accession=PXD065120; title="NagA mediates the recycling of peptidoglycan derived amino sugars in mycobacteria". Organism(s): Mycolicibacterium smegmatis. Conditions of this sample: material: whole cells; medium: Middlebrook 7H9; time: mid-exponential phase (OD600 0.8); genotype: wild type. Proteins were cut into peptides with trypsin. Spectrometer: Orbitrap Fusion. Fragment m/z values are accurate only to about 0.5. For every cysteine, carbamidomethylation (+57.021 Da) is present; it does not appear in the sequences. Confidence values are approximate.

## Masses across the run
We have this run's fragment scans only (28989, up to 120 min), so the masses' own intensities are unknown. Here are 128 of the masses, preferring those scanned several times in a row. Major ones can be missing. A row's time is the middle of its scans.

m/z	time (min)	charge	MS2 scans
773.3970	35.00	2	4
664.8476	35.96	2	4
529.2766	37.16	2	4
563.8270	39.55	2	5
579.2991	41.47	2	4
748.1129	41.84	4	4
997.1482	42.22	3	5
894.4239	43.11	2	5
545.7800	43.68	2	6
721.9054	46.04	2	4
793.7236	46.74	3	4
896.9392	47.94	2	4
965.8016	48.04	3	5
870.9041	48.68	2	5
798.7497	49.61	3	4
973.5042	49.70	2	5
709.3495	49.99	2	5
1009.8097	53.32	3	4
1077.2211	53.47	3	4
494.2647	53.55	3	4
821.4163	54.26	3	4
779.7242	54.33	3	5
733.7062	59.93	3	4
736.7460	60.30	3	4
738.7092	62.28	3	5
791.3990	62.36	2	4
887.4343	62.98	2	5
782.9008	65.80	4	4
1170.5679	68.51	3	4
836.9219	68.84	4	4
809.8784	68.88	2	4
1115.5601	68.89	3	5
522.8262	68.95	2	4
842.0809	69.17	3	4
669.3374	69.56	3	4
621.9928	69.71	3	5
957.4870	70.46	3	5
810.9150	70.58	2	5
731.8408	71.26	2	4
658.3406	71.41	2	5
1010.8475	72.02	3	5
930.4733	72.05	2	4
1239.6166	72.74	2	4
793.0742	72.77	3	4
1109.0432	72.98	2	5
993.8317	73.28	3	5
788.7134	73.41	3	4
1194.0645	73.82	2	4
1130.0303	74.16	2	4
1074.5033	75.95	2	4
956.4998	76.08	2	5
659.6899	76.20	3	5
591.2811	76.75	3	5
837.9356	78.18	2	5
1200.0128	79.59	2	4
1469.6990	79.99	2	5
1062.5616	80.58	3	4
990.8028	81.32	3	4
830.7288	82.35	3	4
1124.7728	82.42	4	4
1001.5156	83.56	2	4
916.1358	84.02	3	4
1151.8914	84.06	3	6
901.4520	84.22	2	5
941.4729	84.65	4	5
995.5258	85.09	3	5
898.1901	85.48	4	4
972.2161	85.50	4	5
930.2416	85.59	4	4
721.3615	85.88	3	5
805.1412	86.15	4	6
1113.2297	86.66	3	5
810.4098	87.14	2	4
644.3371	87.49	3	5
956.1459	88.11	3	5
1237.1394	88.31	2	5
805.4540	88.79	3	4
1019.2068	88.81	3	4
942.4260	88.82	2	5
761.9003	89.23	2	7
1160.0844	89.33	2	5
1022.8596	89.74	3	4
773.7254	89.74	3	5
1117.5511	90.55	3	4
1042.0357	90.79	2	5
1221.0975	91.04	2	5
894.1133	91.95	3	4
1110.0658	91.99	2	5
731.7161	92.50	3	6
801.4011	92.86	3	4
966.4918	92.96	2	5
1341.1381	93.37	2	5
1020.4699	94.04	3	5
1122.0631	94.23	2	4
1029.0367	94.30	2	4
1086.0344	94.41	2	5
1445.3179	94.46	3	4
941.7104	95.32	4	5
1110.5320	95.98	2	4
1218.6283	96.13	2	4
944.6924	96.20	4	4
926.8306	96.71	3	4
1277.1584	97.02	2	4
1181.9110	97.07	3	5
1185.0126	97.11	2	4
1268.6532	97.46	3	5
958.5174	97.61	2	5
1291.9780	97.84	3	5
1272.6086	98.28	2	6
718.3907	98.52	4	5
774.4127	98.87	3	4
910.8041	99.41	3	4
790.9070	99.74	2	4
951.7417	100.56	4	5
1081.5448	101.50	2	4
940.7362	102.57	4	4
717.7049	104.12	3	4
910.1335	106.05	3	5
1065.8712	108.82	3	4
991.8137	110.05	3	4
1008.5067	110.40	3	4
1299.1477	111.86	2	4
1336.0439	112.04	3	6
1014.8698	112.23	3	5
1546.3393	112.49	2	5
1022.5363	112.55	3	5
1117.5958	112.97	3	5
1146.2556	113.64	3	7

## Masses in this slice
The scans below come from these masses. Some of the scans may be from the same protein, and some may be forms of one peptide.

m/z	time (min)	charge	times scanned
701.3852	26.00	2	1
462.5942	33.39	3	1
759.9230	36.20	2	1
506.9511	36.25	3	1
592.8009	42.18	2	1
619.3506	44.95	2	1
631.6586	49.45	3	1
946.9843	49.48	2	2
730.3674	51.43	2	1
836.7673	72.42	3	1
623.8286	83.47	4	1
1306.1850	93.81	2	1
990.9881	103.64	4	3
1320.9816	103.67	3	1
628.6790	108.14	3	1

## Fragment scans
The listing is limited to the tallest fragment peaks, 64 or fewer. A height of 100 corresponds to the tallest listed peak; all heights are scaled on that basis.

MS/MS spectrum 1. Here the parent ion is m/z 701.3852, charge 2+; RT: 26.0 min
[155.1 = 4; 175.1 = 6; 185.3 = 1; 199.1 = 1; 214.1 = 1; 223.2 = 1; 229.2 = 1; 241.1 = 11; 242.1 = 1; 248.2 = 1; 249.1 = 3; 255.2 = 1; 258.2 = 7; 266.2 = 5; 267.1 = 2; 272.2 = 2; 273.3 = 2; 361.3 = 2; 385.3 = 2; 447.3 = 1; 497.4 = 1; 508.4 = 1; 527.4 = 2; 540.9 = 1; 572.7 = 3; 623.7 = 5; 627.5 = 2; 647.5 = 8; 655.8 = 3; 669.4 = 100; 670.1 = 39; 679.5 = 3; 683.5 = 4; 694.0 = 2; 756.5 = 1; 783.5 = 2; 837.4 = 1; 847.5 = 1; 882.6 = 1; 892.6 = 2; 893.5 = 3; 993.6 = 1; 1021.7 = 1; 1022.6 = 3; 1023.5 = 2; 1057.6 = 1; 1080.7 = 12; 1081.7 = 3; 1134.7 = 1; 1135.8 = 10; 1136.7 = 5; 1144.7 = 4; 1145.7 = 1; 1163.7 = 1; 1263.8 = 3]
Interpreted peaks: y1 = 175.1; y12 = 1144.7; b2 = 258.2; b7 = 683.5; b2-NH3 = 241.1; y12 isotope = 1145.7
Candidate peptides:
1. TRPTVGAM(ox)AVGVAR [probable, 90%]
Source protein: Acyl-CoA dehydrogenase (MSMEG_0531, A0QPV4)

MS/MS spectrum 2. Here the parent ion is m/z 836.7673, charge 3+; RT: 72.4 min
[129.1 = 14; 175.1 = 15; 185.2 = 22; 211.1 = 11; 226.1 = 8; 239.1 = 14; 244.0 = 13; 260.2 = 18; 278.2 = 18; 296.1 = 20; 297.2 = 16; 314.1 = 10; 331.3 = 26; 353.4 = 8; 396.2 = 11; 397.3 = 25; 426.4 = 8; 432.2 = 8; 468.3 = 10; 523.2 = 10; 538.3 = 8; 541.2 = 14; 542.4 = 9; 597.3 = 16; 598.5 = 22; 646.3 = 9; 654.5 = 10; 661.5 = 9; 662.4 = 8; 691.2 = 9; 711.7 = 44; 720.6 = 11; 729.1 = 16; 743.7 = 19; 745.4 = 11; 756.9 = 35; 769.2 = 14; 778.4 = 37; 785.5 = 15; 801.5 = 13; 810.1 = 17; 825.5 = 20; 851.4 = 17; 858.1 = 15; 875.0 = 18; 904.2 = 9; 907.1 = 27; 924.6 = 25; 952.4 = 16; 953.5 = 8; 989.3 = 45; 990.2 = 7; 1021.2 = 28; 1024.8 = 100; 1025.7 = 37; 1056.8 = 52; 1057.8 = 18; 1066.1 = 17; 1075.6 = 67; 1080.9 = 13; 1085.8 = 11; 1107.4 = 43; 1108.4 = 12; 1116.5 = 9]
Interpreted peaks: y1 = 175.1; y10 = 1116.5; y13++ = 743.7; y16++ = 907.1; y18++ = 1021.2; y19++ = 1056.8; y20++ = 1107.4; b3 = 296.1; b4 = 397.3; b5 = 468.3; b6 = 597.3
Candidate peptides:
1. ASHTAEVVLDNVRLPEDM(ox)ILGGR [probable, 90%]
Source protein: Acyl-CoA dehydrogenase (MSMEG_0531, A0QPV4)

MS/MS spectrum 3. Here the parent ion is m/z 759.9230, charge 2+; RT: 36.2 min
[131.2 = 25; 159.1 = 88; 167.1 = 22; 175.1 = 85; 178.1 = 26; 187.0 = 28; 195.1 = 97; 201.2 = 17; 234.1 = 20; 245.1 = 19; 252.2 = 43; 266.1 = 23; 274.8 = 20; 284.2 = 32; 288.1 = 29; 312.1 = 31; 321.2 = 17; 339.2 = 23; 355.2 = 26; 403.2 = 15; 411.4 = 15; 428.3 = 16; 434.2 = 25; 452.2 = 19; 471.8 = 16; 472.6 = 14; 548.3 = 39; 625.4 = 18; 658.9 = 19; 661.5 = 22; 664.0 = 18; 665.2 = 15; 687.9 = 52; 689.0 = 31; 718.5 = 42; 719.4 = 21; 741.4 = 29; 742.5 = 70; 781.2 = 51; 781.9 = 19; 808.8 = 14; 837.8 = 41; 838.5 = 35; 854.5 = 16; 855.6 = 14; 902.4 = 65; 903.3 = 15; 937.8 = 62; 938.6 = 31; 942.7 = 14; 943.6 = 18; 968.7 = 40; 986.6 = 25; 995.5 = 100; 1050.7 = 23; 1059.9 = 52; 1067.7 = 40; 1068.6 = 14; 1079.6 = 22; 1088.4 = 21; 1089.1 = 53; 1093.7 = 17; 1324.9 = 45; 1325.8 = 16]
Interpreted peaks: y2 = 284.2; y3 = 355.2; y7 = 741.4; y8 = 854.5; y9 = 968.7; y10 = 1067.7; y13 = 1324.9; b2 = 195.1; b3 = 252.2; b4 = 339.2; b5 = 452.2; b11 = 1093.7; y10-NH3 = 1050.7; y12-H2O++ = 625.4; b3-H2O = 234.1; b4-H2O = 321.2; b5-H2O = 434.2; a2 = 167.1; y10 isotope = 1068.6; y13 isotope = 1325.8
Candidate peptides:
1. GHGSIVNITTLAAHK [secure, 99%]
Source protein: Oxidoreductase, short chain dehydrogenase/reductase family protein (MSMEG_6753, A0R723)

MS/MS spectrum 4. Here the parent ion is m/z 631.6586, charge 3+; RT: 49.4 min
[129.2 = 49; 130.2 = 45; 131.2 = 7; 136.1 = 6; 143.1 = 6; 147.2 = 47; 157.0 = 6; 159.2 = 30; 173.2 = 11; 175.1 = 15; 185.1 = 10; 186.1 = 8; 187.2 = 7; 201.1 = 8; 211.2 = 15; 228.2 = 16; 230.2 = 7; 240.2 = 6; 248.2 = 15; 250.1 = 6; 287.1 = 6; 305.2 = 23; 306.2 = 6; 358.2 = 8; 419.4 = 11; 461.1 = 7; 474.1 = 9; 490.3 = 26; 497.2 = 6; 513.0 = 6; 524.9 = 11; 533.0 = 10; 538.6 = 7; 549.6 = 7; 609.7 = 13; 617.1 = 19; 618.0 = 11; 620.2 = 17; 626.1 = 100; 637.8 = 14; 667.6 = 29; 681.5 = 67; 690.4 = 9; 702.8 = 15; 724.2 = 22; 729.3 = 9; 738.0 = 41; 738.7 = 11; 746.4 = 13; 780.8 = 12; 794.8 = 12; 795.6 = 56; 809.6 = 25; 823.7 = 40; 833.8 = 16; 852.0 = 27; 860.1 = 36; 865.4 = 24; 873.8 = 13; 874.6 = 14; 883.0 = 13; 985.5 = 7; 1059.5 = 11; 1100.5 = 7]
Interpreted peaks: y1 = 147.2; y2 = 248.2; y3 = 305.2; y11++ = 637.8; y12++ = 702.8; y14++ = 833.8; b2 = 228.2; b4 = 490.3; b6 = 690.4; b11++ = 681.5; b12++ = 738.0; b13++ = 794.8; b14++ = 823.7; b15++ = 873.8; y1-H2O = 129.2; y2-H2O = 230.2; y3-H2O = 287.1; b2-NH3 = 211.2; b3-NH3 = 358.2; b9-NH3 = 1059.5; y8++ or b8++ = 474.1; W immonium = 159.2
Candidate peptides:
1. ARFDEATREWVLNGTK [secure, 99%]
Source protein: Acyl-CoA dehydrogenase (MSMEG_0531, A0QPV4)

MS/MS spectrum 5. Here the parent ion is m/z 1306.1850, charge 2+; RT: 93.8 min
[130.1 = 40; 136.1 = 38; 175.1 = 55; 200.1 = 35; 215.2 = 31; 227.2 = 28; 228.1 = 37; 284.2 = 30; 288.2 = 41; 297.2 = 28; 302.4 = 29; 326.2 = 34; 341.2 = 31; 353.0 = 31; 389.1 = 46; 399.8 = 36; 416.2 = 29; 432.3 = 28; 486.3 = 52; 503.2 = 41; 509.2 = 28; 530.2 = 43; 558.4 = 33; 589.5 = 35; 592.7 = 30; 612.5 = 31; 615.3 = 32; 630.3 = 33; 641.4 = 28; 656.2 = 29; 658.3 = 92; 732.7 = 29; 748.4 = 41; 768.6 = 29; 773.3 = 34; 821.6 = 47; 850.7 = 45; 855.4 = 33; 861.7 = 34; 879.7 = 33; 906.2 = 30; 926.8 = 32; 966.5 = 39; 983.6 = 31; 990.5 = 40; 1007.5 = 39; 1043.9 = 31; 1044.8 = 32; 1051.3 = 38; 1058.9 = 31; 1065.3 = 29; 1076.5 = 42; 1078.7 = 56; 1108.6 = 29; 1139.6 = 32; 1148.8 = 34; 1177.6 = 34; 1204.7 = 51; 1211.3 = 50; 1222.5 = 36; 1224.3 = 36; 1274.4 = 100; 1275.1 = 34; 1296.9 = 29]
Interpreted peaks: y1 = 175.1; y4 = 432.3; y6 = 658.3; y9 = 1007.5; y10 = 1078.7; y11 = 1177.6; y17++ = 906.2; b2 = 288.2; b12 = 1222.5; y6-NH3 = 641.4; b3-H2O = 341.2; b9-NH3 = 855.4; precursor-H2O++ = 1296.9; Y immonium = 136.1
Candidate peptides:
1. TWATNGGIANVHIVVASVYPELGSR [probable, 90%]
Source protein: Acyl-CoA dehydrogenase (MSMEG_0531, A0QPV4)

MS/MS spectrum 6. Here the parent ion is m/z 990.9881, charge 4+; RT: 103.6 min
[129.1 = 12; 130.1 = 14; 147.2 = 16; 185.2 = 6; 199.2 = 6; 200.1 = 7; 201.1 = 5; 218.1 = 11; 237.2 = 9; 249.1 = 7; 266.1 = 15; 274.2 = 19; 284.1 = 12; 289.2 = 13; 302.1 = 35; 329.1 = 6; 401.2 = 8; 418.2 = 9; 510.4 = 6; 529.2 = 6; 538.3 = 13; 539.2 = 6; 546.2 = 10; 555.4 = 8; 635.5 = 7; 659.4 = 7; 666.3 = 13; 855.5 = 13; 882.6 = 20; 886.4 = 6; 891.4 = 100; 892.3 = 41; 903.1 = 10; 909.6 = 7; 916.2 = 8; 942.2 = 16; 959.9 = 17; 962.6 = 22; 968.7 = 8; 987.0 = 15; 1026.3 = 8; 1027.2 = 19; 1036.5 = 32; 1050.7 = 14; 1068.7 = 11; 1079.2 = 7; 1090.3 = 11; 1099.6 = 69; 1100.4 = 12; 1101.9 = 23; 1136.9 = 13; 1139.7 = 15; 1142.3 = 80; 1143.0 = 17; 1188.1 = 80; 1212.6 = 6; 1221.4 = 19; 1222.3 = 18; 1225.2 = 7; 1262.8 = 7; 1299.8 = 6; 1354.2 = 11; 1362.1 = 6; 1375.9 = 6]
Interpreted peaks: y1 = 147.2; y2 = 218.1; y3 = 289.2; y4 = 418.2; y5 = 546.2; y6 = 659.4; y8 = 855.5; y19++ = 1143.0; y25+++ = 959.9; y29+++ = 1099.6; y31+++ = 1188.1; b2 = 302.1; b4 = 538.3; b5 = 666.3; b19++ = 1090.3; b26+++ = 1036.5; b27+++ = 1068.7; b28+++ = 1101.9; b31+++ = 1225.2; y1-H2O = 129.1; y1-NH3 = 130.1; y2-H2O = 200.1; y5-NH3 = 529.2; b2-H2O = 284.1; a2 = 274.2; b4 isotope = 539.2
Candidate peptides:
1. DWVHQFAAEVVRPAAAEWDEREETPWPVIQEAAK [secure, 99%]
Source protein: Acyl-CoA dehydrogenase (MSMEG_0531, A0QPV4)

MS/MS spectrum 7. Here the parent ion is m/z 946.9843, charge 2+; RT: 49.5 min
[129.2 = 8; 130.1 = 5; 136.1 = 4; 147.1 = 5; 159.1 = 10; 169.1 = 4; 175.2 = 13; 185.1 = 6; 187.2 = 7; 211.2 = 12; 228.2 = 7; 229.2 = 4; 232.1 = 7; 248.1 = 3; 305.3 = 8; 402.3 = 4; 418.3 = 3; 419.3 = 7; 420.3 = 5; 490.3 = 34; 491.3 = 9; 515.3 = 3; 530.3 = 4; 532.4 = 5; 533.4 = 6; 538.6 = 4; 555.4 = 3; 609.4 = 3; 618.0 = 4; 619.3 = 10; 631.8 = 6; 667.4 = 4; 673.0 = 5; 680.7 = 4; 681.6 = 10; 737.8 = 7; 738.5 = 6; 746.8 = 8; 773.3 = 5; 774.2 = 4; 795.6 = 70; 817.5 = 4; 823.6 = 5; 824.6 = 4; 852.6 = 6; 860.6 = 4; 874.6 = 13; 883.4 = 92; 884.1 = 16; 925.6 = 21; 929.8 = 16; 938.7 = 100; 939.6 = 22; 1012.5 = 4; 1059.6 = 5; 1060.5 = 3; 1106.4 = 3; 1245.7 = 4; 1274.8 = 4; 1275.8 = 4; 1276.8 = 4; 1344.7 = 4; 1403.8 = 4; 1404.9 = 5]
The same neutral mass as scan 4, in a different charge state and at about the same time. Shared peaks include that scan's b2, b4, b11++, y1, y2 and y3.
Interpreted peaks: y1 = 147.1; y2 = 248.1; y3 = 305.3; y4 = 419.3; y5 = 532.4; y7 = 817.5; y11 = 1274.8; y12 = 1403.8; b2 = 228.2; b4 = 490.3; b5 = 619.3; b11++ = 681.6; y1-H2O = 129.2; y4-NH3 = 402.3; y5-NH3 = 515.3; b2-NH3 = 211.2; b7-H2O = 773.3; b9-NH3 = 1059.6; b10-NH3 = 1245.7; b11-NH3 = 1344.7; W immonium = 159.1; b4 isotope = 491.3; b9-NH3 isotope = 1060.5; y11 isotope = 1275.8
Candidate peptides:
1. ARFDEATREWVLNGTK [secure, 99%]
Source protein: Acyl-CoA dehydrogenase (MSMEG_0531, A0QPV4)

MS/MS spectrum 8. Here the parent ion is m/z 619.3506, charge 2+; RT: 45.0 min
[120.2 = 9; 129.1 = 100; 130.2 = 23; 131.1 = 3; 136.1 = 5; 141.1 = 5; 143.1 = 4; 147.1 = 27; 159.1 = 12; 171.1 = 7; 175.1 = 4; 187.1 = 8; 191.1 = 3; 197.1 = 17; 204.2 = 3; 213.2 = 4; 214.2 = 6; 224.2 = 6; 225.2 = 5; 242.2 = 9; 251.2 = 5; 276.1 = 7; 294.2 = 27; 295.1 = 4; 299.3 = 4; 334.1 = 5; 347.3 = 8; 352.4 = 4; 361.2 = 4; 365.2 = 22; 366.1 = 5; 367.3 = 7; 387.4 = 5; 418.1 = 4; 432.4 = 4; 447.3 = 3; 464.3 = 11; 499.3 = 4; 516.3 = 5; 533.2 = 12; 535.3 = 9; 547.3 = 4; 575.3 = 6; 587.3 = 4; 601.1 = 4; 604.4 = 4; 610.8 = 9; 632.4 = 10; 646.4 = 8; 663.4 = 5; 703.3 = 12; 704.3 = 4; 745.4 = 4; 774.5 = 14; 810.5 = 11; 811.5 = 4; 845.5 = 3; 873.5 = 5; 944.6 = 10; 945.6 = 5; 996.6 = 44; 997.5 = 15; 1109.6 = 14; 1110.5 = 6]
Interpreted peaks: y1 = 147.1; y2 = 294.2; y3 = 365.2; y4 = 464.3; y5 = 535.3; y6 = 663.4; y7 = 810.5; y9 = 996.6; y10 = 1109.6; b2 = 242.2; b3 = 299.3; b5 = 575.3; b6 = 703.3; b7 = 774.5; b8 = 873.5; b9 = 944.6; y1-H2O = 129.1; y2-H2O = 276.1; y3-H2O = 347.3; y4-NH3 = 447.3; y6-NH3 = 646.4; b2-H2O = 224.2; a2 = 214.2; a5 = 547.3; a8 = 845.5; F immonium = 120.2; y3 isotope = 366.1; b6 isotope = 704.3; y7 isotope = 811.5; b9 isotope = 945.6; y9 isotope = 997.5; y10 isotope = 1110.5
Candidate peptides:
1. KIGEFQAVAFK [secure, 99%]
Source protein: Acyl-CoA dehydrogenase (MSMEG_0531, A0QPV4)

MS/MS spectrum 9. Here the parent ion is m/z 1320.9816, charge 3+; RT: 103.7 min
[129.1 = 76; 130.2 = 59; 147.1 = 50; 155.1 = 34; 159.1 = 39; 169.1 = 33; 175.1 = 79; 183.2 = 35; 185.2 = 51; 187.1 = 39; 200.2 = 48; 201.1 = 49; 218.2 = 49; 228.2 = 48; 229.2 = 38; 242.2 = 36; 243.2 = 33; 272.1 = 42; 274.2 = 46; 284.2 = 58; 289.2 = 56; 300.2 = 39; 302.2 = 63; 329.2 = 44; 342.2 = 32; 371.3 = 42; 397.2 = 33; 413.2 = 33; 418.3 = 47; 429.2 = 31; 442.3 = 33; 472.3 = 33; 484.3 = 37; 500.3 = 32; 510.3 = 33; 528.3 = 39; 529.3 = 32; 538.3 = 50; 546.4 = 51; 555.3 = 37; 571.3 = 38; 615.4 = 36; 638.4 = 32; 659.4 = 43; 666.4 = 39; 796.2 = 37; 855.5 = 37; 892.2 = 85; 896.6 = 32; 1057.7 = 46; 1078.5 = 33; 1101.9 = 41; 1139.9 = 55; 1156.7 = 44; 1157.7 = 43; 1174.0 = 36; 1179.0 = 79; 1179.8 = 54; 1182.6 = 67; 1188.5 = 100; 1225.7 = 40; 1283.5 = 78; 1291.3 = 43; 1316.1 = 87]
The same neutral mass as scan 6, at another charge and at about the same time. The peaks in common include that scan's b5, y1, y2, y3, y4, y5, y6 and y8.
Interpreted peaks: y1 = 147.1; y2 = 218.2; y3 = 289.2; y4 = 418.3; y5 = 546.4; y6 = 659.4; y8 = 855.5; b2 = 302.2; b4 = 538.3; b5 = 666.4; y1-H2O = 129.1; y2-H2O = 200.2; a2 = 274.2; W immonium = 159.1
Candidate peptides:
1. DWVHQFAAEVVRPAAAEWDEREETPWPVIQEAAK [probable, 90%]
Source protein: Acyl-CoA dehydrogenase (MSMEG_0531, A0QPV4)

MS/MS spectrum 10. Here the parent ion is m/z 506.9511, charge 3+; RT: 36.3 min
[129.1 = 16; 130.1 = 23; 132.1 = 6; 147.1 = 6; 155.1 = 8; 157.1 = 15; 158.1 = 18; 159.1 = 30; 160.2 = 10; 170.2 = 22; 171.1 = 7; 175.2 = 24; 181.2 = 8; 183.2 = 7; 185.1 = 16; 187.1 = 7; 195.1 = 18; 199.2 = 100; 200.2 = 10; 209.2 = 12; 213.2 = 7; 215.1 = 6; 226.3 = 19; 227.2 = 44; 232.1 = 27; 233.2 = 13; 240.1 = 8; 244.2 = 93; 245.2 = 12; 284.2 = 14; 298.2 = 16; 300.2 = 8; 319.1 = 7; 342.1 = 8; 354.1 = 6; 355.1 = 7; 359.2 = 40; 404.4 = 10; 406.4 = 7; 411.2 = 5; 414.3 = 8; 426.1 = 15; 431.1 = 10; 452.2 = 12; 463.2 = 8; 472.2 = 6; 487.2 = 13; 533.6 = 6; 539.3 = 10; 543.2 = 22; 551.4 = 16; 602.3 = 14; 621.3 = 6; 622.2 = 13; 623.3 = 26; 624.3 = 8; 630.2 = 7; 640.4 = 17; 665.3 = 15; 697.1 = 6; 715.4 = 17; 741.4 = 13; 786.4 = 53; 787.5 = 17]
Same neutral mass as scan 3, in a different charge state and at about the same time. Shared peaks include that scan's b2, b5, y2, y3 and y7.
Interpreted peaks: y1 = 147.1; y2 = 284.2; y3 = 355.1; y4 = 426.1; y5 = 539.3; y6 = 640.4; y7 = 741.4; b2 = 195.1; b4++ = 170.2; b5 = 452.2; b6 = 551.4; b7 = 665.3; y1-H2O = 129.1; y1-NH3 = 130.1
Candidate peptides:
1. GHGSIVNITTLAAHK [secure, 99%]
Source protein: Oxidoreductase, short chain dehydrogenase/reductase family protein (MSMEG_6753, A0R723)

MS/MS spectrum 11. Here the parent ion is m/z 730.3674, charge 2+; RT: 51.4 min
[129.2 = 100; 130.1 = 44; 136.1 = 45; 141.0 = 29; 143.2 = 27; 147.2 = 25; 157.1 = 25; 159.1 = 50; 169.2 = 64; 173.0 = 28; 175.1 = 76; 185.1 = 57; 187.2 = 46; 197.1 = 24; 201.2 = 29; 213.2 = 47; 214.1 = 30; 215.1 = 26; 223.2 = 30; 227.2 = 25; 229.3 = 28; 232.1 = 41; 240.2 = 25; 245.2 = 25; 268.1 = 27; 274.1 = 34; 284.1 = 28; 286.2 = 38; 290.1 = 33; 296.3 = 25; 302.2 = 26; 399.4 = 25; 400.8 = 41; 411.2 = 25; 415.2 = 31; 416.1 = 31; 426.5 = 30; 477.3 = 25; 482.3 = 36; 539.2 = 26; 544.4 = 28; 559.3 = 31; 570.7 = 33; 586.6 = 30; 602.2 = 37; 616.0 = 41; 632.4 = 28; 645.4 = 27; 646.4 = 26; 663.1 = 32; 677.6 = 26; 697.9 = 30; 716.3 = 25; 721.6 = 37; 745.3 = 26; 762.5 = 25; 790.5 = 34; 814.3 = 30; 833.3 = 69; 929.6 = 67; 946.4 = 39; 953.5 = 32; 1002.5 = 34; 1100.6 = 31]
Interpreted peaks: y1 = 147.2; y4 = 477.3; y6 = 663.1; y7 = 762.5; y8 = 833.3; y9 = 946.4; y12++ = 645.4; b3 = 286.2; b4 = 415.2; y7-NH3 = 745.3; b3-H2O = 268.1; a2 = 143.2; precursor-H2O++ = 721.6
Candidate peptides:
1. IGDEVIAVADDNTK [secure, 99%]
Source protein: L,D-TPase catalytic domain-containing protein (MSMEI_4629, I7GE17)

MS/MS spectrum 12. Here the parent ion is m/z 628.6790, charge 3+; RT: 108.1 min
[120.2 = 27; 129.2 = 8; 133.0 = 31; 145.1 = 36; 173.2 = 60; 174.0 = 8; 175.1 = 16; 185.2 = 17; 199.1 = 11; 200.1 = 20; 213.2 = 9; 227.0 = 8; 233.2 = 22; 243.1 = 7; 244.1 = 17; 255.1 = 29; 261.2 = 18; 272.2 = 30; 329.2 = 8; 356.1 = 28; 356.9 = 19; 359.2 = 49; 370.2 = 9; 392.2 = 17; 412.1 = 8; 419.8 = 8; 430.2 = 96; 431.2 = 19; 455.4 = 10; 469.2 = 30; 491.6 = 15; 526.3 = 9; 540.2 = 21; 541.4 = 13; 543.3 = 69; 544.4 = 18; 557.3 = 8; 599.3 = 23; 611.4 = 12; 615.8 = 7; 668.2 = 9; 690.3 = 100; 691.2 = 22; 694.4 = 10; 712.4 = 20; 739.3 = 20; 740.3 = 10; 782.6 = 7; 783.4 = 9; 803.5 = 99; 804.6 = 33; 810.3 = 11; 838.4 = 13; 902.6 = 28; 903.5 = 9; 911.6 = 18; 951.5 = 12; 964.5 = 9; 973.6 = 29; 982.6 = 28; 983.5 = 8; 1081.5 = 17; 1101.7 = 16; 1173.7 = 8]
Interpreted peaks: y1 = 175.1; y2 = 272.2; y3 = 359.2; y4 = 430.2; y5 = 543.3; y6 = 690.3; y7 = 803.5; y8 = 902.6; y9 = 973.6; y10 = 1101.7; b2 = 173.2; b3 = 244.1; b6 = 599.3; b7 = 712.4; b8 = 783.4; b10 = 982.6; b10++ = 491.6; b11 = 1081.5; y5-NH3 = 526.3; b7-H2O = 694.4; b10-H2O = 964.5; a2 = 145.1; F immonium = 120.2; y4 isotope = 431.2; y5 isotope = 544.4; y6 isotope = 691.2; y7 isotope = 804.6; y8 isotope = 903.5; b10 isotope = 983.5
Candidate peptides:
1. TAAPEEIAQAVLFLASPR [secure, 99%]
Source protein: Oxidoreductase, short chain dehydrogenase/reductase family protein (MSMEG_6753, A0R723)

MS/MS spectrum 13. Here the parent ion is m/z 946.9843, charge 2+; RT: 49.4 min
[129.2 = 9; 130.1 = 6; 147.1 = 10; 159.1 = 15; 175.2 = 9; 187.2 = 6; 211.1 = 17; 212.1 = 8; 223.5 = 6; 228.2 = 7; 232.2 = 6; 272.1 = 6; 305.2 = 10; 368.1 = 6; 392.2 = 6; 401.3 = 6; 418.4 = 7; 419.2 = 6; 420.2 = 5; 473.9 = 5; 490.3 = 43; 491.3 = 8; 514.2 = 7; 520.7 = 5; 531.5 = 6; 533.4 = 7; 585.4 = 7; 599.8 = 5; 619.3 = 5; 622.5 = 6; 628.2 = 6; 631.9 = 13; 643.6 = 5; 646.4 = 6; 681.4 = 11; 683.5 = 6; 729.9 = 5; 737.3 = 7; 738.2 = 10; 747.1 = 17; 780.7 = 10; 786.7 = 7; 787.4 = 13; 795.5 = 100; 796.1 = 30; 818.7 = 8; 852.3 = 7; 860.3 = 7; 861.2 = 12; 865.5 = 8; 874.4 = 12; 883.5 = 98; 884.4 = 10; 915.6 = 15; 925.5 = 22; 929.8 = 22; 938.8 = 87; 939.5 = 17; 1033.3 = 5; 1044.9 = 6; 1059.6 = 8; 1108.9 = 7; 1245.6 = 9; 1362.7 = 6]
The same precursor as scan 7 and at about the same time. Recurring here: that scan's b2, b4, b5, b11++, y1 and y3.
Interpreted peaks: y1 = 147.1; y3 = 305.2; y8++ = 473.9; b2 = 228.2; b4 = 490.3; b5 = 619.3; b10++ = 631.9; b11++ = 681.4; b12++ = 738.2; y1-H2O = 129.2; y4-H2O = 401.3; y5-H2O = 514.2; b2-NH3 = 211.1; b9-NH3 = 1059.6; b10-NH3 = 1245.6; W immonium = 159.1; b4 isotope = 491.3
Candidate peptides:
1. ARFDEATREWVLNGTK [secure, 99%]
Source protein: Acyl-CoA dehydrogenase (MSMEG_0531, A0QPV4)

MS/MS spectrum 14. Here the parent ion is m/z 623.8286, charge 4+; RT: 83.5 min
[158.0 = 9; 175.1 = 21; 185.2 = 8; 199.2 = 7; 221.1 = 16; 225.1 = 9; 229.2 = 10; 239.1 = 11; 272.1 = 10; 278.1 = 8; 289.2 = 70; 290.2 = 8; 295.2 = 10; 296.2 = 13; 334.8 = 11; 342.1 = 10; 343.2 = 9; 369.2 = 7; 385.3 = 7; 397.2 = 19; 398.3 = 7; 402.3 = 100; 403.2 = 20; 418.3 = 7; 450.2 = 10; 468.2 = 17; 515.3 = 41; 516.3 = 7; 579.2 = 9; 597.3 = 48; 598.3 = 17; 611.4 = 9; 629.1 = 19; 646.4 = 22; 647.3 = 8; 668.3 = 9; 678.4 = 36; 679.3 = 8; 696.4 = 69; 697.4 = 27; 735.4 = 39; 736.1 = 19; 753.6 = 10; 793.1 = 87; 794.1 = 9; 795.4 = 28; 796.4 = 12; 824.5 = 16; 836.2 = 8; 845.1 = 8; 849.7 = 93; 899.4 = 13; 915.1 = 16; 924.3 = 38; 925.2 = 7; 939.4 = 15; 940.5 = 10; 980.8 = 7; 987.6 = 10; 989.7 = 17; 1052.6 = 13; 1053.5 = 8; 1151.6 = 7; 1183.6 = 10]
Relative to scan 2, the neutral mass is about 15.99 Da lighter. The peaks in common include scan 2's b3, b4, b5, b6 and y1. Moved by the same mass, divided by the ion's charge: that scan's y13++ to 735.4, y16++ to 899.4.
Interpreted peaks: y1 = 175.1; y3 = 289.2; y4 = 402.3; y5 = 515.3; y6 = 646.4; y9 = 987.6; y11++ = 629.1; y12++ = 678.4; y13++ = 735.4; y14++ = 793.1; y15++ = 849.7; y16++ = 899.4; b3 = 296.2; b4 = 397.2; b4++ = 199.2; b5 = 468.2; b6 = 597.3; b7 = 696.4; b8 = 795.4; b14++ = 753.6; b17++ = 924.3; b18++ = 989.7; y3-NH3 = 272.1; y4-NH3 = 385.3; b3-H2O = 278.1; b5-H2O = 450.2; b6-H2O = 579.2; b17-H2O++ = 915.1; a4 = 369.2; a7 = 668.3; y4 isotope = 403.2; y5 isotope = 516.3; b6 isotope = 598.3; y6 isotope = 647.3; b7 isotope = 697.4; b8 isotope = 796.4
Candidate peptides:
1. ASHTAEVVLDNVRLPEDMILGGR [secure, 99%]
Source protein: Acyl-CoA dehydrogenase (MSMEG_0531, A0QPV4)

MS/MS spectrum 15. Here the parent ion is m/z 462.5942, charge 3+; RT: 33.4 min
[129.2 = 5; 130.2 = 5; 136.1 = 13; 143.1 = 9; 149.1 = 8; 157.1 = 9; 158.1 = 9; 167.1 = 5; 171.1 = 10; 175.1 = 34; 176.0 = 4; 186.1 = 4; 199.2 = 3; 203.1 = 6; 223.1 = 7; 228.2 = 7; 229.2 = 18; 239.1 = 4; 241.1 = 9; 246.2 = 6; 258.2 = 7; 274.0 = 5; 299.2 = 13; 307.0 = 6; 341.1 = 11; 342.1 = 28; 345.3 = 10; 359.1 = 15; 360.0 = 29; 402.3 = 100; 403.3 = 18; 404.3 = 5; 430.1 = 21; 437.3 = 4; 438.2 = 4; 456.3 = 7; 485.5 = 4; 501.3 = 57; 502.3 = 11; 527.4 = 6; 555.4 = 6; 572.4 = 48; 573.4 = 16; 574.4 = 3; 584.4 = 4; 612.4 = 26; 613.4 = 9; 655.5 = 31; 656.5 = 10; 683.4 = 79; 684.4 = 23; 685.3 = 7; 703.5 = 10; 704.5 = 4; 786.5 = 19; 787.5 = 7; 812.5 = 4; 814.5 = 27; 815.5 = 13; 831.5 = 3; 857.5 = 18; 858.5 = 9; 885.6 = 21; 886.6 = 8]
Compared with scan 1, this peptide measures about 16.00 Da lighter. Shared peaks include scan 1's b2, b7 and y1.
Interpreted peaks: y1 = 175.1; y2 = 246.2; y3 = 345.3; y4 = 402.3; y5 = 501.3; y6 = 572.4; y7 = 703.5; y9 = 831.5; b2 = 258.2; b4 = 456.3; b6 = 612.4; b7 = 683.4; b8 = 814.5; b9 = 885.6; y1-H2O = 157.1; y2-H2O = 228.2; b2-NH3 = 241.1; b4-H2O = 438.2; a5 = 527.4; a6 = 584.4; y4 isotope = 403.3; y5 isotope = 502.3; y6 isotope = 573.4; b6 isotope = 613.4; b7 isotope = 684.4; y7 isotope = 704.5; b8 isotope = 815.5; b9 isotope = 886.6
Candidate peptides:
1. TRPTVGAMAVGVAR [secure, 99%]
Source protein: Acyl-CoA dehydrogenase (MSMEG_0531, A0QPV4)

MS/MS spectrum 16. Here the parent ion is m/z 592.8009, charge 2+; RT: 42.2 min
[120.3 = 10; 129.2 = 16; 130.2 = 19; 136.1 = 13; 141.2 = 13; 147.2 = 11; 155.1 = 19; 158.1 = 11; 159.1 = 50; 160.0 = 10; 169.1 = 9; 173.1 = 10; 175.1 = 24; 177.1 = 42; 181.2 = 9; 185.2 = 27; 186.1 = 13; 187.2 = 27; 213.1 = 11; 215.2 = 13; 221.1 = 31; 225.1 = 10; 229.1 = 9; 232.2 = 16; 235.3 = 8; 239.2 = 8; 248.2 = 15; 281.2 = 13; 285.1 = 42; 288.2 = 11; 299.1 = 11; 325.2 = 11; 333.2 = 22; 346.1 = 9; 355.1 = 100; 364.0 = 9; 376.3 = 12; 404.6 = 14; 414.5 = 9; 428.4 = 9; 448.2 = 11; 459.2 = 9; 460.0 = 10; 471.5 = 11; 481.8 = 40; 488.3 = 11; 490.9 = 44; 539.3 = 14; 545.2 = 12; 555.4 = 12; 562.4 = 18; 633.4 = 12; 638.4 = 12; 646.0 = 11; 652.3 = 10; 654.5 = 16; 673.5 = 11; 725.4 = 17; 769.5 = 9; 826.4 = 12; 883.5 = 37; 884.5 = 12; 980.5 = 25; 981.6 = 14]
Interpreted peaks: y1 = 147.2; y2 = 248.2; y4 = 376.3; y5 = 539.3; y6 = 638.4; y7 = 725.4; y8 = 826.4; y9 = 883.5; y10 = 980.5; y10++ = 490.9; y1-H2O = 129.2; y10-H2O++ = 481.8; b2-H2O = 187.2; a2 = 177.1; F immonium = 120.3; Y immonium = 136.1; y9 isotope = 884.5; y10 isotope = 981.6
Candidate peptides:
1. GFPGTSVYGATK [secure, 99%]
Source protein: Oxidoreductase, short chain dehydrogenase/reductase family protein (MSMEG_6753, A0R723)

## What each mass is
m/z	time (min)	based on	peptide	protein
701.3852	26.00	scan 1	TRPTVGAM(ox)AVGVAR	Acyl-CoA dehydrogenase (A0QPV4)
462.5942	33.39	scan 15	TRPTVGAMAVGVAR	Acyl-CoA dehydrogenase (A0QPV4)
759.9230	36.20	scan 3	GHGSIVNITTLAAHK	Oxidoreductase, short chain dehydrogenase/reductase family protein (A0R723)
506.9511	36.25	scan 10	GHGSIVNITTLAAHK	Oxidoreductase, short chain dehydrogenase/reductase family protein (A0R723)
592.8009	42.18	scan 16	GFPGTSVYGATK	Oxidoreductase, short chain dehydrogenase/reductase family protein (A0R723)
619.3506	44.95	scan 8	KIGEFQAVAFK	Acyl-CoA dehydrogenase (A0QPV4)
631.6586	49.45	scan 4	ARFDEATREWVLNGTK	Acyl-CoA dehydrogenase (A0QPV4)
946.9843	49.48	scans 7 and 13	ARFDEATREWVLNGTK	Acyl-CoA dehydrogenase (A0QPV4)
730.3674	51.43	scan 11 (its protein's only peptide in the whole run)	IGDEVIAVADDNTK	L,D-TPase catalytic domain-containing protein (I7GE17) (rests on one peptide)
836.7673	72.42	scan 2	ASHTAEVVLDNVRLPEDM(ox)ILGGR	Acyl-CoA dehydrogenase (A0QPV4)
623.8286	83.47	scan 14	ASHTAEVVLDNVRLPEDMILGGR	Acyl-CoA dehydrogenase (A0QPV4)
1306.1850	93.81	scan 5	TWATNGGIANVHIVVASVYPELGSR	Acyl-CoA dehydrogenase (A0QPV4)
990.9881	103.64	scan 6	DWVHQFAAEVVRPAAAEWDEREETPWPVIQEAAK	Acyl-CoA dehydrogenase (A0QPV4)
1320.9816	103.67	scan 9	DWVHQFAAEVVRPAAAEWDEREETPWPVIQEAAK	Acyl-CoA dehydrogenase (A0QPV4)
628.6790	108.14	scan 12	TAAPEEIAQAVLFLASPR	Oxidoreductase, short chain dehydrogenase/reductase family protein (A0R723)

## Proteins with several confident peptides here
- Scans 1, 2, 4, 5, 6, 7, 8, 9, 13, 14 and 15: 6 peptides of Acyl-CoA dehydrogenase (MSMEG_0531, A0QPV4). These scans cover residues 16-49, 144-184, 211-233, 261-274 and 293-303 of its 403 residues.
- Scans 3, 10, 12 and 16: 3 peptides of Oxidoreductase, short chain dehydrogenase/reductase family protein (MSMEG_6753, A0R723). These scans cover residues 125-151 and 205-222 of its 240 residues.